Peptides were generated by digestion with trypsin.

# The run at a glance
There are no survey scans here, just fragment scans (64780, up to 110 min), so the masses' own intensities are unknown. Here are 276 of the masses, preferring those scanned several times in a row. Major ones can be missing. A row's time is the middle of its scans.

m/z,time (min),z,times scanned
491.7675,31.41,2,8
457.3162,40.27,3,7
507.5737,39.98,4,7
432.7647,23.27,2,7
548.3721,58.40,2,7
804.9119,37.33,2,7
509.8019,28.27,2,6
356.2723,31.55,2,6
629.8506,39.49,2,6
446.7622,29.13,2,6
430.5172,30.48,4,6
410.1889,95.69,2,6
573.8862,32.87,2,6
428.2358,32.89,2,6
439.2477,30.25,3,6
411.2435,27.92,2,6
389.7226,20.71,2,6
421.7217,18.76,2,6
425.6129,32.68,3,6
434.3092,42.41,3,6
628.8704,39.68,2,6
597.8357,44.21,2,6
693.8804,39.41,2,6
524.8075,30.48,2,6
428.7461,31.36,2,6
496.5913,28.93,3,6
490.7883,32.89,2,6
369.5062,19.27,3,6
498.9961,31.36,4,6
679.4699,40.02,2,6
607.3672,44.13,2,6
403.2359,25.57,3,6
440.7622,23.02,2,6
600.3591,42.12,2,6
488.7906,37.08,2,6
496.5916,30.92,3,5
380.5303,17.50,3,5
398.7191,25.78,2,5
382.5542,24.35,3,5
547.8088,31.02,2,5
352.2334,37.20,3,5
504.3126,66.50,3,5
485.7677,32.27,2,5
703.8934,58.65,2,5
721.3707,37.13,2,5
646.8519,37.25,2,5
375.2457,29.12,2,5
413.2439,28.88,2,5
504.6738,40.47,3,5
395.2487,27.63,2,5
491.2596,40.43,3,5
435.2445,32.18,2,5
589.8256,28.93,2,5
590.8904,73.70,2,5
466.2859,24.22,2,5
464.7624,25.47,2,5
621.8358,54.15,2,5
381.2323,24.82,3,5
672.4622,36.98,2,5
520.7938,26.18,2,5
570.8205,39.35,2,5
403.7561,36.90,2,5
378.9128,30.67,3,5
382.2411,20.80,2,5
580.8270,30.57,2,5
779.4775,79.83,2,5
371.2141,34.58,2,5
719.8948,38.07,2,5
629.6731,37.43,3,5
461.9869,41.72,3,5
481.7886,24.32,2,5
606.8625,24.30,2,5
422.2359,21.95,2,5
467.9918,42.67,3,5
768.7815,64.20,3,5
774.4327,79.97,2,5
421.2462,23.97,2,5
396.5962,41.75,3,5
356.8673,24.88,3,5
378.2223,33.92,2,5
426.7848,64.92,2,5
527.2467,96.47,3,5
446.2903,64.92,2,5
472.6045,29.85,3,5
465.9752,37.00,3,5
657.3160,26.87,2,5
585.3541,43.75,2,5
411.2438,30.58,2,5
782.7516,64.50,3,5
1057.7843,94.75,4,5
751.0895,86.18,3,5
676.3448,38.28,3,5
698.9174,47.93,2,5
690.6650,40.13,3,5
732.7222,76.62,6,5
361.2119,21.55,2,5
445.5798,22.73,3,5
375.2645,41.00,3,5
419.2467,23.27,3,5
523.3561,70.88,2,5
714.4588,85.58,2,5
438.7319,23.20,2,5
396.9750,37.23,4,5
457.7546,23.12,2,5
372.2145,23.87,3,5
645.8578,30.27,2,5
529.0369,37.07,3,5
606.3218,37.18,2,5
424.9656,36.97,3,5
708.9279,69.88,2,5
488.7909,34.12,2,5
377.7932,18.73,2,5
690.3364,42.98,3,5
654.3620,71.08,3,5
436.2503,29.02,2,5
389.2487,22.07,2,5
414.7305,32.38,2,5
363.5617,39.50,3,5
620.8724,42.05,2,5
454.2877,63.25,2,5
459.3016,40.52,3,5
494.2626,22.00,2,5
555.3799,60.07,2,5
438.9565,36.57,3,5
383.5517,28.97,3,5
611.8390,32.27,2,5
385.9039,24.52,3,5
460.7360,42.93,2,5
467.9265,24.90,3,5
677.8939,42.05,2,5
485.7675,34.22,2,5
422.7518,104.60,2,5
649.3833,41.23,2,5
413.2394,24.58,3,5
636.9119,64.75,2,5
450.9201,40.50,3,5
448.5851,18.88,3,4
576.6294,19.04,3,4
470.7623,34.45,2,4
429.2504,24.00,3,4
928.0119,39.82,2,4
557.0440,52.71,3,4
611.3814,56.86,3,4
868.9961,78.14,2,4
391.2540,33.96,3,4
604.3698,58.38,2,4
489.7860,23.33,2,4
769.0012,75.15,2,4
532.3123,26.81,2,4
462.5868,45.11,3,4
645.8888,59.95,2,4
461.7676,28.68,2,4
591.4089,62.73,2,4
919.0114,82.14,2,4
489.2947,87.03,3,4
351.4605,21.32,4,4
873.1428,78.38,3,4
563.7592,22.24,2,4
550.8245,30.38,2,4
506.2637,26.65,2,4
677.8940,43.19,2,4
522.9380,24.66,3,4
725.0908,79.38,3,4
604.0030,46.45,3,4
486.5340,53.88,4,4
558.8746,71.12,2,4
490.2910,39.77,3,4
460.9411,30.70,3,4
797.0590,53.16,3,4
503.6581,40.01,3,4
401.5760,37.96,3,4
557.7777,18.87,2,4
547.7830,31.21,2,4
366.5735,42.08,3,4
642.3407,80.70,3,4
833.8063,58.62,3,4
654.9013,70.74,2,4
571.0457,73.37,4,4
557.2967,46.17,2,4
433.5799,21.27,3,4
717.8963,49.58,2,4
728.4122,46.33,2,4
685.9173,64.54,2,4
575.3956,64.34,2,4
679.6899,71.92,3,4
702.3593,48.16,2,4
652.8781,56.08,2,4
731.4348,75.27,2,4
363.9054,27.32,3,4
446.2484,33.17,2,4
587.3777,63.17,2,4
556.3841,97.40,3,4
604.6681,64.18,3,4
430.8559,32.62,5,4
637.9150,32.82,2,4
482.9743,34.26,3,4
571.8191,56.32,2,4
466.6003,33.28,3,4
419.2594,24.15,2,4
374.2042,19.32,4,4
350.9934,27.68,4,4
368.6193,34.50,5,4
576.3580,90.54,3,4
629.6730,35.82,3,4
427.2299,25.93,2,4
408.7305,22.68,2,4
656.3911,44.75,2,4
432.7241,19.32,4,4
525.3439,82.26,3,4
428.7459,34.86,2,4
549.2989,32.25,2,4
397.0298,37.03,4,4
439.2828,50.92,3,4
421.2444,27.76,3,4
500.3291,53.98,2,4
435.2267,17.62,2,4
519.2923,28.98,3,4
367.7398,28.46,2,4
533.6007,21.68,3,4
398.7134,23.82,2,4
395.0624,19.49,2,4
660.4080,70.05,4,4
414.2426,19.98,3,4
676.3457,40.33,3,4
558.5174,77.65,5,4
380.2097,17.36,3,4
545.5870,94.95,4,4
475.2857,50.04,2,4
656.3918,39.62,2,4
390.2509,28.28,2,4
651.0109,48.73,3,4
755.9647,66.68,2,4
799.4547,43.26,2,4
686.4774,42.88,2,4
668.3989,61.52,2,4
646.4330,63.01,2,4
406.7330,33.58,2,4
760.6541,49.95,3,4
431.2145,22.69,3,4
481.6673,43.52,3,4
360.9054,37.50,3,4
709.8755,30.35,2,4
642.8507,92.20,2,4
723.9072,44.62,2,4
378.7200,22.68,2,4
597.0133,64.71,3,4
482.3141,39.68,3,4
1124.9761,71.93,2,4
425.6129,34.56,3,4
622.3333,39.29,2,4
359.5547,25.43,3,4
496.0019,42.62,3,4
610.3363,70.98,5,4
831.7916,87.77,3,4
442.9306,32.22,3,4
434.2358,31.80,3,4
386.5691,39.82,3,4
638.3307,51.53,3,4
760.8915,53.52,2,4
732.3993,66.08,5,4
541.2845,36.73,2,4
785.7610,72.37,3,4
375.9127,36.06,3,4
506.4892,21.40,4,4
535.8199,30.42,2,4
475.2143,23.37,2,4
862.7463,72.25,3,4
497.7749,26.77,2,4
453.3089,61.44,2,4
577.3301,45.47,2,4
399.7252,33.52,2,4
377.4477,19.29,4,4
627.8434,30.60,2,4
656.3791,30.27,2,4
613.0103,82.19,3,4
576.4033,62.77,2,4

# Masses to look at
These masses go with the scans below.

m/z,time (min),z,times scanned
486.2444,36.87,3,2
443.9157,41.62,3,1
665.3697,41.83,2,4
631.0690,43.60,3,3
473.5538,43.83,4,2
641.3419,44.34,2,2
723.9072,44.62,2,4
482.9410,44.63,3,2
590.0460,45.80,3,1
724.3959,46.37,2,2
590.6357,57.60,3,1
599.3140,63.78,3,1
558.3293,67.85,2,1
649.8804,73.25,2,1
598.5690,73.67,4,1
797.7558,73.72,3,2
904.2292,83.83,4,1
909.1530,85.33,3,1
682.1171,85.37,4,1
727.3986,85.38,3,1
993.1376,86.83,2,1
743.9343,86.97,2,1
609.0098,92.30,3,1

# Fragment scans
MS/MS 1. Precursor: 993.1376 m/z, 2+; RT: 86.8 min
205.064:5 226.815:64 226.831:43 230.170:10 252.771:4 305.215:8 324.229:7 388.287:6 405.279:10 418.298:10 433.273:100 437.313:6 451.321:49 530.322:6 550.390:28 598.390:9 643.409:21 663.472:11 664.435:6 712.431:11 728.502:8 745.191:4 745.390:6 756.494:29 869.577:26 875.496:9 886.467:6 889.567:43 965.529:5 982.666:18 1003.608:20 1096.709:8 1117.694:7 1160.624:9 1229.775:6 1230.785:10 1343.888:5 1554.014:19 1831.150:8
Assignments: b1 = 433.273; y1 = 451.321; y5 = 889.567; b4 = 756.494; y2 = 550.390; b5 = 869.577; b3 = 643.409; y6 = 1003.608; b6 = 982.666; y3 = 663.472; a1 = 405.279; whole tag = 305.215; a4 = 728.502; b7 = 1096.709; int. PLI = 324.229; int. PLILIN = 664.435; int. PLIL = 437.313; b2 = 530.322; y8 = 1229.775
Proposed peptide: [TMTpro]-QPLILINPEIVK[TMTpro]
How sure: very strong

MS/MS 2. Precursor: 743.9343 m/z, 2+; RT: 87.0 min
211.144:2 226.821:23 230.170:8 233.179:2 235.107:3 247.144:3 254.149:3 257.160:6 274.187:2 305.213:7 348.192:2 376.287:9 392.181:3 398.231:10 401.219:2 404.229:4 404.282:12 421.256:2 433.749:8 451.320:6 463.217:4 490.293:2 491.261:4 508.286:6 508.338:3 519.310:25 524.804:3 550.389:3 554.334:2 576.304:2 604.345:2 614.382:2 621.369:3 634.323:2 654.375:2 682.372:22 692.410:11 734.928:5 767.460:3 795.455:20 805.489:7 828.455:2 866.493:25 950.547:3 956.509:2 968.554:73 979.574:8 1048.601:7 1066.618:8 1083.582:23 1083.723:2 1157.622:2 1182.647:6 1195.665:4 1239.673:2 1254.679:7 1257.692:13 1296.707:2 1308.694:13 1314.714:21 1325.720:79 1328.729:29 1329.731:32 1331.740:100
Assignments: y8 = 968.554; b5 = 866.493; b2 = 519.310; y9 = 1083.582; b3 = 682.372; b4 = 795.455; b1 = 404.282; y6 = 692.410; a1 = 376.287; b6 = 979.574; b7 = 1066.618; b7-H2O = 1048.601; whole tag = 305.213; y7 = 805.489; y2-NH3 = 257.160; y4 = 508.286; parent-H2O 2+ = 734.928; int. DYIA = 463.217; b8-H2O = 1195.665; y3-NH3 = 404.229; y4-NH3 = 491.261; y5 = 621.369; int. DYI = 392.181; int. FV = 247.144; y8-H2O = 950.547; int. SF = 235.107; a4 = 767.460; y2 = 274.187; a3 = 654.375; y5-NH3 = 604.345; y3 = 421.256; int. YIA = 348.192
Proposed peptide: [TMTpro]-VDYIALSFVR
How sure: very strong

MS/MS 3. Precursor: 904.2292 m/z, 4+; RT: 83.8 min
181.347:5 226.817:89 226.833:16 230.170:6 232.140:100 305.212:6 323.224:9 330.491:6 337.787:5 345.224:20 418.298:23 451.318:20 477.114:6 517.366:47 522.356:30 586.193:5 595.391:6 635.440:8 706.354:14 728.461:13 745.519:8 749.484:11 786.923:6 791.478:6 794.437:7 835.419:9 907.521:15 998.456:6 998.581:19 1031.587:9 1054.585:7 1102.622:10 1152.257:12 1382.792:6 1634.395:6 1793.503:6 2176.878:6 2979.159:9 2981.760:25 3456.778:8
Assignments: nothing assigned
Proposed peptide: no confident match

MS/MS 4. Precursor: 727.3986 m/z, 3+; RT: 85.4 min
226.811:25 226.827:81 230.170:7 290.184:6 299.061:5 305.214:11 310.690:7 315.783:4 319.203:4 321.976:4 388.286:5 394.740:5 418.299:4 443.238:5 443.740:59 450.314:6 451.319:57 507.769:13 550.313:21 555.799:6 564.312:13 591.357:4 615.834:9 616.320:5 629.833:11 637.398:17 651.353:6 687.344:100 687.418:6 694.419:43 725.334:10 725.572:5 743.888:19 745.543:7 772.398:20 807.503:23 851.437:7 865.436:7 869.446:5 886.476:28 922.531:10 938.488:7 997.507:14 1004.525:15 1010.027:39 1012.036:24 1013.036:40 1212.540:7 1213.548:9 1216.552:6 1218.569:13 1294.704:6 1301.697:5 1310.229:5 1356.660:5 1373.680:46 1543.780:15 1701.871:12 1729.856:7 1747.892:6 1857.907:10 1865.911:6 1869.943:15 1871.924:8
Assignments: b8 2+ = 687.344; b4 2+ = 443.740; y1 = 451.319; b8 = 1373.680; y3 = 694.419; b4 = 886.476; y4 = 807.503; b10 2+ = 772.398; b9 2+ = 743.888; y2 = 637.398; b10 = 1543.780; b5-NH3 = 997.507; b6 2+ = 564.312; b5 2+ = 507.769; a11 = 1701.871; b7 2+ = 629.833; whole tag = 305.214; y5 = 922.531; y2-NH3 2+ = 310.690; b11 = 1729.856; b11 2+ = 865.436; b6-NH3 2+ = 555.799; y8 = 1294.704; b4-NH3 = 869.446; b8-NH3 = 1356.660; y2 2+ = 319.203; b2-NH3 = 591.357
Proposed peptide: [TMTpro]-FRYDQLMDLGWK[TMTpro]
How sure: very strong

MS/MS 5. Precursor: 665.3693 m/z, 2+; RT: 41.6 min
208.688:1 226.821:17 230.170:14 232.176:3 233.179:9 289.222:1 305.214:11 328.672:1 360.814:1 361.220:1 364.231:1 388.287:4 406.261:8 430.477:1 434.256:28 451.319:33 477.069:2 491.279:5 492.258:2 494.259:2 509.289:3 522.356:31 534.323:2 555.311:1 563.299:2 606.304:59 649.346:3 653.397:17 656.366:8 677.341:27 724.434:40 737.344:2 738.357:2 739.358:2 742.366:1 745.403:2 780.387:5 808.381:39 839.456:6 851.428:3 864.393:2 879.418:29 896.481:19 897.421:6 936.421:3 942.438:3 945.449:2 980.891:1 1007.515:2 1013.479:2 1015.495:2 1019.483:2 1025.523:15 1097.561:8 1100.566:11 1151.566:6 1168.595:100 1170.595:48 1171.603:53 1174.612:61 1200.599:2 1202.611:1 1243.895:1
Assignments: b3 = 606.304; y4 = 724.434; b5 = 808.381; y1 = 451.319; y2 = 522.356; b6 = 879.418; b1 = 434.256; b4 = 677.341; y6 = 896.481; y3 = 653.397; whole tag = 305.214; parent-H2O 2+ = 656.366; a1 = 406.261; y5 = 839.456; b2 = 491.279; a5 = 780.387; a6 = 851.428; a4 = 649.346
Proposed peptide: [TMTpro]-EGDAMAK[TMTpro]
How sure: very strong

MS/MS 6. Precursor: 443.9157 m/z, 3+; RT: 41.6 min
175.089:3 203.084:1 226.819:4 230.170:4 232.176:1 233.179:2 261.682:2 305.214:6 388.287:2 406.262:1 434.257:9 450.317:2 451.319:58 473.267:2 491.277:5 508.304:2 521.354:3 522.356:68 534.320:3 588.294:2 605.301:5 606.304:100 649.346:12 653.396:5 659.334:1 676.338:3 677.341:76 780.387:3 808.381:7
Same neutral mass as scan 5, at another charge and at about the same time. Recurring here: scan 5's b1, b2, b3, b4, b5, y1, y2 and y3.
Assignments: b3 = 606.304; b4 = 677.341; y2 = 522.356; y1 = 451.319; a4 = 649.346; b1 = 434.257; b5 = 808.381; whole tag = 305.214; b2 = 491.277; y3 = 653.396; int. AM-CO = 175.089; a5 = 780.387; y2 2+ = 261.682; b2-H2O = 473.267; b3-H2O = 588.294; b4-H2O = 659.334; int. AM = 203.084; a1 = 406.262
Proposed peptide: [TMTpro]-EGDAMAK[TMTpro]
How sure: very strong

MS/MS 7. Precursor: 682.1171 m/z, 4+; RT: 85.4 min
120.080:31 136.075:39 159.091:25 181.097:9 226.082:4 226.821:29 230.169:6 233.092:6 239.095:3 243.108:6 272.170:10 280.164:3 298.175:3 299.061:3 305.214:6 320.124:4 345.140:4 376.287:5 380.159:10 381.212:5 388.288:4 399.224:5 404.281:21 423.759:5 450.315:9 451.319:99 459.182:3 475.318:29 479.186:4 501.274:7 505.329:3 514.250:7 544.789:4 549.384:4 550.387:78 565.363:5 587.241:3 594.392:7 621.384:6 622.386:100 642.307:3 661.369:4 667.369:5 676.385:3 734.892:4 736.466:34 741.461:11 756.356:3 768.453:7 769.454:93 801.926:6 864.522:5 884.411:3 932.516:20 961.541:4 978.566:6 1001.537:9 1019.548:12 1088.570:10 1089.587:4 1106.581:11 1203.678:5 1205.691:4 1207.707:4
Assignments: b3 = 622.386; y1 = 451.319; b4 = 769.454; y2 = 550.387; Y immonium = 136.075; y3 = 736.466; F immonium = 120.080; b2 = 475.318; W immonium = 159.091; b1 = 404.281; b5 = 932.516; b6 = 1019.548; b7 = 1106.581; a4 = 741.461; b7-H2O = 1088.570; b6-H2O = 1001.537; a3 = 594.392; int. PTVTD = 514.250; y5 = 978.566; whole tag = 305.214; y11-NH3 2+ = 801.926; int. QN = 243.108; a1 = 376.287; int. PTVT = 399.224; y4 = 864.522; y5-NH3 = 961.541; int. TDQ = 345.140; int. PTVTDQ = 642.307; int. PTV = 298.175; int. TDQN = 459.182; int. PTV-H2O = 280.164
Proposed peptide: [TMTpro]-VAFFYSSPTVTDQNQWVK[TMTpro]
How sure: very strong

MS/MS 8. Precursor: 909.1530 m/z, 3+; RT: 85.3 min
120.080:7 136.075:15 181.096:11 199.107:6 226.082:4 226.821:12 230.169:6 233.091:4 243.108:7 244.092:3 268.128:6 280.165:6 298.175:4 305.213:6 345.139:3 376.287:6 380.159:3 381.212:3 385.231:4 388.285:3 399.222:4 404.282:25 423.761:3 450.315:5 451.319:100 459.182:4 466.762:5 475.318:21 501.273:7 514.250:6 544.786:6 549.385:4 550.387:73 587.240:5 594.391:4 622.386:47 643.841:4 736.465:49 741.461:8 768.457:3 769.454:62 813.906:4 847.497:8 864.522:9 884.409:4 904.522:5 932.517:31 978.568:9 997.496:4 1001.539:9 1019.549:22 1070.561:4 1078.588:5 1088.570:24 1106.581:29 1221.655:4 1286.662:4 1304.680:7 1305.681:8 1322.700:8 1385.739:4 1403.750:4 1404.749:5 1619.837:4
The same neutral mass as scan 7, at another charge and at about the same time. Shared peaks include scan 7's b5, b6, b7, y1, y2, y3, y4 and y5.
Assignments: y1 = 451.319; y2 = 550.387; b4 = 769.454; y3 = 736.465; b3 = 622.386; b5 = 932.517; b7 = 1106.581; b1 = 404.282; b7-H2O = 1088.570; b6 = 1019.549; b2 = 475.318; Y immonium = 136.075; int. PT-H2O = 181.096; b6-H2O = 1001.539; y5 = 978.568; y4 = 864.522; a4 = 741.461; y4-NH3 = 847.497; y8 = 1322.700; y8-NH3 = 1305.681; F immonium = 120.080; int. QN = 243.108; b9 = 1304.680; whole tag = 305.213; int. PTVTD = 514.250; int. PTV-H2O = 280.165; int. PT = 199.107; a1 = 376.287; a5 = 904.522; a7 = 1078.588; y9-NH3 = 1404.749; int. TDQN = 459.182; a3 = 594.391; b9-H2O = 1286.662; y7 = 1221.655; int. PTV = 298.175; b10-H2O = 1385.739; b10 = 1403.750; b12 = 1619.837; int. PTVT = 399.222; int. DQ = 244.092; int. TDQ = 345.139
Proposed peptide: [TMTpro]-VAFFYSSPTVTDQNQWVK[TMTpro]
How sure: very strong

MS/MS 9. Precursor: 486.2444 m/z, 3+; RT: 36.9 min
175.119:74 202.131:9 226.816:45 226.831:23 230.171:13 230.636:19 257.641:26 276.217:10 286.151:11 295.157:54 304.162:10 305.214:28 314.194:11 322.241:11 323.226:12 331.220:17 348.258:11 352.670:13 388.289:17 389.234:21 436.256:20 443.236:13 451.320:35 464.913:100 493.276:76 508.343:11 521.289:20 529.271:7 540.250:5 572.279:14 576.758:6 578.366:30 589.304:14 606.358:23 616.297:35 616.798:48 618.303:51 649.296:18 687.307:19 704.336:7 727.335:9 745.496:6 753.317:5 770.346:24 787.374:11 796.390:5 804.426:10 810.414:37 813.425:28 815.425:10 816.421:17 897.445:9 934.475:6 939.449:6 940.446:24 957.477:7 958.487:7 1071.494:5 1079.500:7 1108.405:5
Assignments: parent-CH4SO 3+ = 464.913; b2 = 493.276; y1 = 175.119; y4 2+ = 295.157; a3 = 578.366; whole tag = 305.214; b3 = 606.358; b1 = 436.256; y5-NH3 = 687.307; y3 2+ = 230.636; y2 = 331.220; y4 = 589.304; y4-NH3 = 572.279; y3-NH3 = 443.236; y5 2+ = 352.670; y6-CH4SO = 787.374; y2-NH3 = 314.194; y4-H2O 2+ = 286.151; b5-CH4SO = 804.426; y8-CH4SO isotope = 958.487; y5 = 704.336; y8-CH4SO = 957.477
Proposed peptide: [TMTpro]-MGIM[Oxidation]DEERR
How sure: very strong

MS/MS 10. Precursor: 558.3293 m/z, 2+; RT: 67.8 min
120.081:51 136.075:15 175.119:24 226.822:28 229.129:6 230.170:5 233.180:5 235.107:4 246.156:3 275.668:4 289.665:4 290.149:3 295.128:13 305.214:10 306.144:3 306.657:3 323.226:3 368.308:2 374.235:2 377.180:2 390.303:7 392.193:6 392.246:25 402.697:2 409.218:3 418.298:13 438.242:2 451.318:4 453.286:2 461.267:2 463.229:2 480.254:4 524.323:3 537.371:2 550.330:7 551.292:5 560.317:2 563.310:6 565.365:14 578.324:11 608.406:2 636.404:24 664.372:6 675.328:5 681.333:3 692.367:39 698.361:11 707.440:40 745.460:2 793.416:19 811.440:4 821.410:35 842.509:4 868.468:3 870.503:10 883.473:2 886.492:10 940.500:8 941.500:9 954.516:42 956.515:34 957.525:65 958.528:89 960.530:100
Assignments: F immonium = 120.081; b4 = 707.440; b3 = 636.404; y1 = 175.119; Y immonium = 136.075; b2 = 565.365; b1 = 418.298; y6 = 698.361; b5 = 870.503; whole tag = 305.214; a1 = 390.303; y2-NH3 = 229.129; y3-NH3 = 392.193; y5 = 551.292; y4 = 480.254; a5 = 842.509; y2 = 246.156; int. FAA = 290.149; y3 = 409.218; y6-NH3 = 681.333; int. AAY = 306.144; y4-NH3 = 463.229; a2 = 537.371; int. AAYA = 377.180; a3 = 608.406
Proposed peptide: [TMTpro]-LFAAYAR
How sure: very strong

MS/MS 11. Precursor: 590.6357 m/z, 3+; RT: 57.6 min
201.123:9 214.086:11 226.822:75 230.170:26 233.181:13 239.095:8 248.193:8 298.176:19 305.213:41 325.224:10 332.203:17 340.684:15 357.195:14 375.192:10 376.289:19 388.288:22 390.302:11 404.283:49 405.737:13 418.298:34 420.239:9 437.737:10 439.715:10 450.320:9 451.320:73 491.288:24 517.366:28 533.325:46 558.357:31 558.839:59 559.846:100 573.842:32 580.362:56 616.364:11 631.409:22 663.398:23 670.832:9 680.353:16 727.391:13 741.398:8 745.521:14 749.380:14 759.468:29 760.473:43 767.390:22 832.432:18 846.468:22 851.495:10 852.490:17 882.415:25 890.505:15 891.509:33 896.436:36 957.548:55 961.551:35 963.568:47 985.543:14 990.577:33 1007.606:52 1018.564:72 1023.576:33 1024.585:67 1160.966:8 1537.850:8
Assignments: y1 = 451.320; y2 = 580.362; b2 = 533.325; whole tag = 305.213; b5 = 896.436; b1 = 418.298; y3-CH4SO = 663.398; b4 = 767.390; b5-CH4SO = 832.432; b3 = 680.353; b4-H2O = 749.380; y3 = 727.391; y4-CH4SO 2+ = 405.737; b3-CH4SO = 616.364; a1 = 390.302; y4 2+ = 437.737
Proposed peptide: [TMTpro]-IDM[Oxidation]SEFM[Oxidation]EK[TMTpro]
How sure: strong

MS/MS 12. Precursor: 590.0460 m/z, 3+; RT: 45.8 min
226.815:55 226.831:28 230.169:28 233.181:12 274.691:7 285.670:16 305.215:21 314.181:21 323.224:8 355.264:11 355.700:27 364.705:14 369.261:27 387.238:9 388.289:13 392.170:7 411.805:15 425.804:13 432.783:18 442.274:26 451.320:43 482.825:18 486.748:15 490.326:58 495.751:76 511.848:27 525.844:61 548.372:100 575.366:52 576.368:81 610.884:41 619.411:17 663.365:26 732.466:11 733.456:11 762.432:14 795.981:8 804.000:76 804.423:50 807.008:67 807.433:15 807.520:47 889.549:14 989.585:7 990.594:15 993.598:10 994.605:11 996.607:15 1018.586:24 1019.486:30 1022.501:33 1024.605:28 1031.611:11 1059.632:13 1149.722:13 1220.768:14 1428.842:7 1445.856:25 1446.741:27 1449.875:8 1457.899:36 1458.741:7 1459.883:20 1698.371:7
Assignments: y2 = 548.372; b5 2+ = 575.366; y1 = 451.320; b6 2+ = 610.884; b1 2+ = 369.261; whole tag = 305.215; b3 2+ = 482.825; y3 = 619.411; b6 = 1220.768; b2 2+ = 425.804; b5 = 1149.722; y7 = 1031.611; y4 = 733.456; y2 2+ = 274.691
Proposed peptide: [TMTpro]-K[TMTpro]LNANAPK[TMTpro]
How sure: very strong

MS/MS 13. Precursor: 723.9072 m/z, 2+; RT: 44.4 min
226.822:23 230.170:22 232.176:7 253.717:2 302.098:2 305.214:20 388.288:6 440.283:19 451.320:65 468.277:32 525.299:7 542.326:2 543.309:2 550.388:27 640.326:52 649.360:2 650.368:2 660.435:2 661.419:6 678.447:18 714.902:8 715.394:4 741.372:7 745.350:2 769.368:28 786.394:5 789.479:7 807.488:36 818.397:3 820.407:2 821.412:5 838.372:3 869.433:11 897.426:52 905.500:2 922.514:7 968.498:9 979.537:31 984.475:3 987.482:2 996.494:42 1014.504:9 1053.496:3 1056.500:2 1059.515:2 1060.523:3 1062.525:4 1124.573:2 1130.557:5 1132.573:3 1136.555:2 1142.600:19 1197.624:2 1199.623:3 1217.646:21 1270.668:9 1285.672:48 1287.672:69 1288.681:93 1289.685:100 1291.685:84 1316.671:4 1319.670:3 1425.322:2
Assignments: y1 = 451.320; b5 = 897.426; b3 = 640.326; b6 = 996.494; y4 = 807.488; b1 = 468.277; y6 = 979.537; b4 = 769.368; y2 = 550.388; whole tag = 305.214; a1 = 440.283; y3 = 678.447; a5 = 869.433; a6 = 968.498; parent-H2O 2+ = 714.902; b2 = 525.299; y4-H2O = 789.479; a4 = 741.372; y5 = 922.514; y3-NH3 = 661.419; parent-NH3 2+ = 715.394; y3-H2O = 660.435; int. GDE = 302.098
Proposed peptide: [TMTpro]-YGDEQVK[TMTpro]
How sure: very strong

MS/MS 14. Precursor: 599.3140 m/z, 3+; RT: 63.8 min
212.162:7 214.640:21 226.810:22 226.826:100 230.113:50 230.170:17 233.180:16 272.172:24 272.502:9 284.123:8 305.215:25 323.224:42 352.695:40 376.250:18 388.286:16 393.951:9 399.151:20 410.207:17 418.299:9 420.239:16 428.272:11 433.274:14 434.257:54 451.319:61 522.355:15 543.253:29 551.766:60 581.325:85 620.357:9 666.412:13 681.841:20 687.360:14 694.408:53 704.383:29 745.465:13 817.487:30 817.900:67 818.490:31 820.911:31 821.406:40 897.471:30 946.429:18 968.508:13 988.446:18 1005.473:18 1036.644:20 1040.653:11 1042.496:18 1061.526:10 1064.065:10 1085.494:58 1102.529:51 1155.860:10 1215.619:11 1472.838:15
Assignments: b2 = 581.325; y9 2+ = 551.766; y9-NH3 = 1085.494; b1 = 434.257; b3 = 694.408; y9 = 1102.529; y5 2+ = 352.695; y5 = 704.383; y9-NH3 2+ = 543.253; whole tag = 305.215; y2 = 272.172; y3 2+ = 214.640; y11 2+ = 681.841; int. PGED = 399.151; y8 = 1005.473; y8-NH3 = 988.446; y6 2+ = 410.207; y5-NH3 = 687.360; a3 = 666.412; y3 = 428.272; y10 = 1215.619; int. PGE = 284.123
Proposed peptide: [TMTpro]-Q[Deamidated]FLPGEDFERPR
How sure: very strong

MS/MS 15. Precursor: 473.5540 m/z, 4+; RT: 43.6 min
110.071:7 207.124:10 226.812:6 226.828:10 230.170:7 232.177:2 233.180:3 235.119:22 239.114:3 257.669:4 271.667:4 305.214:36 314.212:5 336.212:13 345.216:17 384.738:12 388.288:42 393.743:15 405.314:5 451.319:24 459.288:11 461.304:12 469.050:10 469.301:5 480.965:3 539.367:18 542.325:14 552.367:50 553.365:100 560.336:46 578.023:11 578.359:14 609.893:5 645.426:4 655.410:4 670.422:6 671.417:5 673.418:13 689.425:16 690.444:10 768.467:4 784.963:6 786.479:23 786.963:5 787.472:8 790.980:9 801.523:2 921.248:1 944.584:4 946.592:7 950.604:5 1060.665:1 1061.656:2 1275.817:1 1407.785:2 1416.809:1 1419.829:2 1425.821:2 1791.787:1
Assignments: b5 2+ = 553.365; y2 = 552.367; b3 = 560.336; whole tag = 305.214; y1 = 451.319; y4 = 786.479; int. PH = 235.119; y3 2+ = 345.216; y3 = 689.425; y4 2+ = 393.743; b3-H2O = 542.325; y3-H2O 2+ = 336.212; b4 = 673.418; y4-H2O 2+ = 384.738; b2 = 459.288; parent-H2O 4+ = 469.050; int. PH-CO = 207.124; H immonium = 110.071; b7 2+ = 670.422; y3-H2O = 671.417; y5 2+ = 609.893; parent-NH3 4+ = 469.301; y4-H2O = 768.467; a4 = 645.426; b4-H2O = 655.410; b8 3+ = 480.965; int. HT = 239.114
Proposed peptide: [TMTpro]-PGTIK[TMTpro]PHTK[TMTpro]
How sure: very strong

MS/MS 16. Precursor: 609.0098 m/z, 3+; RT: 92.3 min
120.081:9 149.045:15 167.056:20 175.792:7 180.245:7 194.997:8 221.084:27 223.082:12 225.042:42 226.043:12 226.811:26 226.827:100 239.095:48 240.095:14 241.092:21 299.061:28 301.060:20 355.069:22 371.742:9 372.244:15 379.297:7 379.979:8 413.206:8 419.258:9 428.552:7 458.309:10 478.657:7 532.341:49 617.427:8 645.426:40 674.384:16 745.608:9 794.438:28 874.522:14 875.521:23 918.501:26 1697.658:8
Assignments: b2 = 532.341; b4 = 794.438; y8 = 918.501; y6 = 674.384; y4 = 458.309; F immonium = 120.081; b1 = 419.258
Proposed peptide: [TMTpro]-NIFDLPFSEGLIR
How sure: very strong

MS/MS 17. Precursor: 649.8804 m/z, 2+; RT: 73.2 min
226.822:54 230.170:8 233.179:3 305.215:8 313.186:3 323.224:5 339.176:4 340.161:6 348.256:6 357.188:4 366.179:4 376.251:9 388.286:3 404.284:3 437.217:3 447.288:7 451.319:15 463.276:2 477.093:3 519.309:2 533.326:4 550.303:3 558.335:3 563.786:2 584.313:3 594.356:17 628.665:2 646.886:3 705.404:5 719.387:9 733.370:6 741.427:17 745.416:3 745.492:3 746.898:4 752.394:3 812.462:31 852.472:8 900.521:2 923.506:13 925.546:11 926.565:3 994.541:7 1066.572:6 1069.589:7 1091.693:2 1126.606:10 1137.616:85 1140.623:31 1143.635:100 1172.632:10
Assignments: b5 = 812.462; b3 = 594.356; b4 = 741.427; y8 = 923.506; b6 = 925.546; b1 = 376.251; y7 = 852.472; whole tag = 305.215; b2 = 447.288; a1 = 348.256; y6 = 705.404; y3-NH3 = 357.188; int. AFF = 366.179; y5 = 558.335; int. AIQ = 313.186; int. AFFA = 437.217
Proposed peptide: [TMTpro]-AAFFAIQAR
How sure: very strong

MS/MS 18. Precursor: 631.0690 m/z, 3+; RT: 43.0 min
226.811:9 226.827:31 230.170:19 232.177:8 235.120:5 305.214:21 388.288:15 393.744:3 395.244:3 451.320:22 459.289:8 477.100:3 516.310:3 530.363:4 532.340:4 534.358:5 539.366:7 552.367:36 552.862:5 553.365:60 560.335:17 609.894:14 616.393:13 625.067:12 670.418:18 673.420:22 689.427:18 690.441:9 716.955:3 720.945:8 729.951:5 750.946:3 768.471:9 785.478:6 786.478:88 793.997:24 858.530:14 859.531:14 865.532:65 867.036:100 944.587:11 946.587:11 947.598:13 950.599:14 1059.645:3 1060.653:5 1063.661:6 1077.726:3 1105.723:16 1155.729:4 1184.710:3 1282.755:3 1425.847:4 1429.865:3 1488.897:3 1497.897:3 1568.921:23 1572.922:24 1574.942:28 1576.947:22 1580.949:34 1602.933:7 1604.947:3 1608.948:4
The same neutral mass as scan 15, at another charge. The peaks in common include that scan's b5 2+, b7 2+, y1, y2, y3, y4, y4 2+ and y5 2+.
Assignments: y4 = 786.478; b5 2+ = 553.365; y2 = 552.367; y1 = 451.320; b4 = 673.420; whole tag = 305.214; y3 = 689.427; b7 2+ = 670.418; b3 = 560.335; b5 = 1105.723; y5 2+ = 609.894; parent-H2O 3+ = 625.067; y4-H2O = 768.471; b2 = 459.289; b8 2+ = 720.945; y2-H2O = 534.358; a3 = 532.340; y4 2+ = 393.744; y7 2+ = 716.955; a5 = 1077.726
Proposed peptide: [TMTpro]-PGTIK[TMTpro]PHTK[TMTpro]
How sure: very strong

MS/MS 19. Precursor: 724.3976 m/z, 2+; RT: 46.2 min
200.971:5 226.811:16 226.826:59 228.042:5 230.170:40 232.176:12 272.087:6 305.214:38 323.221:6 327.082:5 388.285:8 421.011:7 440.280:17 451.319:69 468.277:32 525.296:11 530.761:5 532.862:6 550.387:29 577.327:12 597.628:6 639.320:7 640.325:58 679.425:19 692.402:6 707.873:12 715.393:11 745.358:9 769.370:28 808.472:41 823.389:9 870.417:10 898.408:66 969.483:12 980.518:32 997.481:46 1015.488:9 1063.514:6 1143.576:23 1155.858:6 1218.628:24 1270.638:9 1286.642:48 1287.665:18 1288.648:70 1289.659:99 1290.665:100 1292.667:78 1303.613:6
Against scan 13, the neutral mass is about 0.98 Da heavier. Shared peaks include that scan's b1, b2, b3, b4, y1 and y2. Shifted by that mass: scan 13's b5 to 898.408, b6 to 997.481, y3 to 679.425, y4 to 808.472, y6 to 980.518.
Assignments: y1 = 451.319; b5 = 898.408; b3 = 640.325; b6 = 997.481; y4 = 808.472; whole tag = 305.214; y6 = 980.518; b1 = 468.277; y2 = 550.387; b4 = 769.370; y3 = 679.425; a1 = 440.280; a6 = 969.483; b2 = 525.296; parent-H2O 2+ = 715.393; a5 = 870.417
Proposed peptide: [TMTpro]-YGDEQ[Deamidated]VK[TMTpro]
How sure: very strong

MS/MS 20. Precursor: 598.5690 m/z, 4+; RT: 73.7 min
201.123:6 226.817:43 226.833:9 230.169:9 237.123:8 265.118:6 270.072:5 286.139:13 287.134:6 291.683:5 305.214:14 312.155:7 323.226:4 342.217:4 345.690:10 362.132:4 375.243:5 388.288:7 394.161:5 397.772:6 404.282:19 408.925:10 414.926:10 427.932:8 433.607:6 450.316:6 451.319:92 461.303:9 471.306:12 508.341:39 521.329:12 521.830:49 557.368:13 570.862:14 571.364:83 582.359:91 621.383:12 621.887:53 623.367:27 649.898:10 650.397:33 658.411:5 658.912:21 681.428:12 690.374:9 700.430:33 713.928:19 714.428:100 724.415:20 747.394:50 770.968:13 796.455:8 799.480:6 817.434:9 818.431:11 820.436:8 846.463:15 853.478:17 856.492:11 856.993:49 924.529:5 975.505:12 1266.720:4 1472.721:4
Assignments: y1 = 451.319; b5 = 747.394; y2 = 508.341; y3 = 623.367; y4 = 724.415; b1 = 404.282; b6 = 846.463; whole tag = 305.214; int. GVE = 286.139; b7 = 975.505; b4 = 690.374; b2 = 461.303; int. TYE = 394.161; y6 = 924.529
Proposed peptide: [TMTpro]-VGNDGVEVTYESLTDGK[TMTpro]
How sure: very strong

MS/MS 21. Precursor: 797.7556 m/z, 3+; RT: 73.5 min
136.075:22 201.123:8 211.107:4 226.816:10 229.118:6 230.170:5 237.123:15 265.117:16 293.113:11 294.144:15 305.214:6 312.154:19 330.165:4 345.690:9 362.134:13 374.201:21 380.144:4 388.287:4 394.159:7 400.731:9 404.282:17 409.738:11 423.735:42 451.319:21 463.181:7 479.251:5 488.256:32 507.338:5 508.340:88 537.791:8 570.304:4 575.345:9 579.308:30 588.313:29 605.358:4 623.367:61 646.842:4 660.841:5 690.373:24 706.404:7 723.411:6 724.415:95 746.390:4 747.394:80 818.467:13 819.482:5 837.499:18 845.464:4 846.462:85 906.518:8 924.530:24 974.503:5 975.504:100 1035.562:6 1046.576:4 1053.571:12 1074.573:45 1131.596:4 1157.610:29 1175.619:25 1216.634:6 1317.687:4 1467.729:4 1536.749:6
Same neutral mass as scan 20, in a different charge state and at about the same time. The peaks in common include that scan's b5, b6, b7, y1, y2, y3, y4 and y6.
Assignments: b7 = 975.504; y4 = 724.415; y2 = 508.340; b6 = 846.462; b5 = 747.394; y3 = 623.367; b8 = 1074.573; b9-H2O = 1157.610; b9 = 1175.619; y6 = 924.530; b4 = 690.373; Y immonium = 136.075; y1 = 451.319; int. EVT-H2O = 312.154; y5 = 837.499; b1 = 404.282; int. TY = 265.117; int. TY-CO = 237.123; int. YES-H2O = 362.134; a6 = 818.467; y7 = 1053.571; int. YE = 293.113; b3 = 575.345; int. VT = 201.123; y6-H2O = 906.518; int. TYE = 394.159; y4-H2O = 706.404; y7-H2O = 1035.562; whole tag = 305.214; b12-H2O = 1536.749; int. VE = 229.118; y8 = 1216.634; y5-H2O = 819.482; int. YES = 380.144; int. EVT = 330.165; a8 = 1046.576; int. VE-H2O = 211.107; b11 = 1467.729; y9 = 1317.687; y3-H2O = 605.358
Proposed peptide: [TMTpro]-VGNDGVEVTYESLTDGK[TMTpro]
How sure: very strong

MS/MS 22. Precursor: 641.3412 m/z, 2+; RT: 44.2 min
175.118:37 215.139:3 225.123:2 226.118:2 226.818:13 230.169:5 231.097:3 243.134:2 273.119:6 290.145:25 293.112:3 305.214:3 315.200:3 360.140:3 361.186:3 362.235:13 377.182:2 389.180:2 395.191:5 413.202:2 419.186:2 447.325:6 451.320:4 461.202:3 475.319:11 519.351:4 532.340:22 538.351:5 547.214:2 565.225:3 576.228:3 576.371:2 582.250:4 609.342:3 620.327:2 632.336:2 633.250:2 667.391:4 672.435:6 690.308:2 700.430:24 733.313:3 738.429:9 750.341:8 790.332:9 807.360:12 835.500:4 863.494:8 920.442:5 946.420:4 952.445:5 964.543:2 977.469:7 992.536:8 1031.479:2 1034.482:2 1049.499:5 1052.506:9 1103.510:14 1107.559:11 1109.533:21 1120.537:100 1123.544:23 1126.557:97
Assignments: y1 = 175.118; y2 = 290.145; b5 = 700.430; b3 = 532.340; b1 = 362.235; y7 = 807.360; b2 = 475.319; b8 = 1107.559; y7-NH3 = 790.332; b7 = 992.536; y6 = 750.341; b6 = 863.494; a2 = 447.325; y2-NH3 = 273.119; a5 = 672.435; y8 = 920.442; y4 = 582.250; a6 = 835.500; y6-NH3 = 733.313; whole tag = 305.214; y4-NH3 = 565.225; int. PAYED = 576.228; int. PAYE = 461.202; y3 = 419.186; parent-H2O 2+ = 632.336; int. GPAY = 389.180; int. GPA = 226.118; a7 = 964.543
Proposed peptide: [TMTpro]-GIGPAYEDR
How sure: very strong

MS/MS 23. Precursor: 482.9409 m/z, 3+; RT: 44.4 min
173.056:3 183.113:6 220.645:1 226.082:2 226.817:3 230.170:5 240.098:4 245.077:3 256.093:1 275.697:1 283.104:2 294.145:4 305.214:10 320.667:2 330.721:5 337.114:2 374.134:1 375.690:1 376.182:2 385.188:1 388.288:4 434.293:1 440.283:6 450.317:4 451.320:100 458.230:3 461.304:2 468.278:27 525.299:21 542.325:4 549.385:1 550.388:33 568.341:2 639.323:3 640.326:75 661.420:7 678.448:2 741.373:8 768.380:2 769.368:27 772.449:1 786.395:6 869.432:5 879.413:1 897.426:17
Same neutral mass as scan 13, in a different charge state and at about the same time. Recurring here: scan 13's b1, b2, b3, b4, b5, y1, y2 and y3.
Assignments: y1 = 451.320; b3 = 640.326; y2 = 550.388; b1 = 468.278; b4 = 769.368; b2 = 525.299; b5 = 897.426; whole tag = 305.214; a4 = 741.373; y3-NH3 = 661.420; a1 = 440.283; a5 = 869.432; int. DE = 245.077; int. GD = 173.056; y3 = 678.448; b5-H2O = 879.413; y2 2+ = 275.697; y1-NH3 = 434.293
Proposed peptide: [TMTpro]-YGDEQVK[TMTpro]
How sure: very strong

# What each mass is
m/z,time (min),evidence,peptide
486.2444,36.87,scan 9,[TMTpro]-MGIM[Oxidation]DEERR
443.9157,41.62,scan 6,[TMTpro]-EGDAMAK[TMTpro]
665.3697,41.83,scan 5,[TMTpro]-EGDAMAK[TMTpro]
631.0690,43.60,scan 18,[TMTpro]-PGTIK[TMTpro]PHTK[TMTpro]
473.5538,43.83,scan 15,[TMTpro]-PGTIK[TMTpro]PHTK[TMTpro]
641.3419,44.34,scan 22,[TMTpro]-GIGPAYEDR
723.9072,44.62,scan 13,[TMTpro]-YGDEQVK[TMTpro]
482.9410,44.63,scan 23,[TMTpro]-YGDEQVK[TMTpro]
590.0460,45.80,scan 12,[TMTpro]-K[TMTpro]LNANAPK[TMTpro]
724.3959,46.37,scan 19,[TMTpro]-YGDEQ[Deamidated]VK[TMTpro]
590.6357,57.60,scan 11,[TMTpro]-IDM[Oxidation]SEFM[Oxidation]EK[TMTpro]
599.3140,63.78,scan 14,[TMTpro]-Q[Deamidated]FLPGEDFERPR
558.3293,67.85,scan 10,[TMTpro]-LFAAYAR
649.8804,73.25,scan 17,[TMTpro]-AAFFAIQAR
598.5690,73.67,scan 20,[TMTpro]-VGNDGVEVTYESLTDGK[TMTpro]
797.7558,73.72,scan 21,[TMTpro]-VGNDGVEVTYESLTDGK[TMTpro]
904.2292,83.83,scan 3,unknown
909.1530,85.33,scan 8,[TMTpro]-VAFFYSSPTVTDQNQWVK[TMTpro]
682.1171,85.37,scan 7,[TMTpro]-VAFFYSSPTVTDQNQWVK[TMTpro]
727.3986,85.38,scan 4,[TMTpro]-FRYDQLMDLGWK[TMTpro]
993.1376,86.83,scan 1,[TMTpro]-QPLILINPEIVK[TMTpro]
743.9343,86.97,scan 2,[TMTpro]-VDYIALSFVR
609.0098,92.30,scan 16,[TMTpro]-NIFDLPFSEGLIR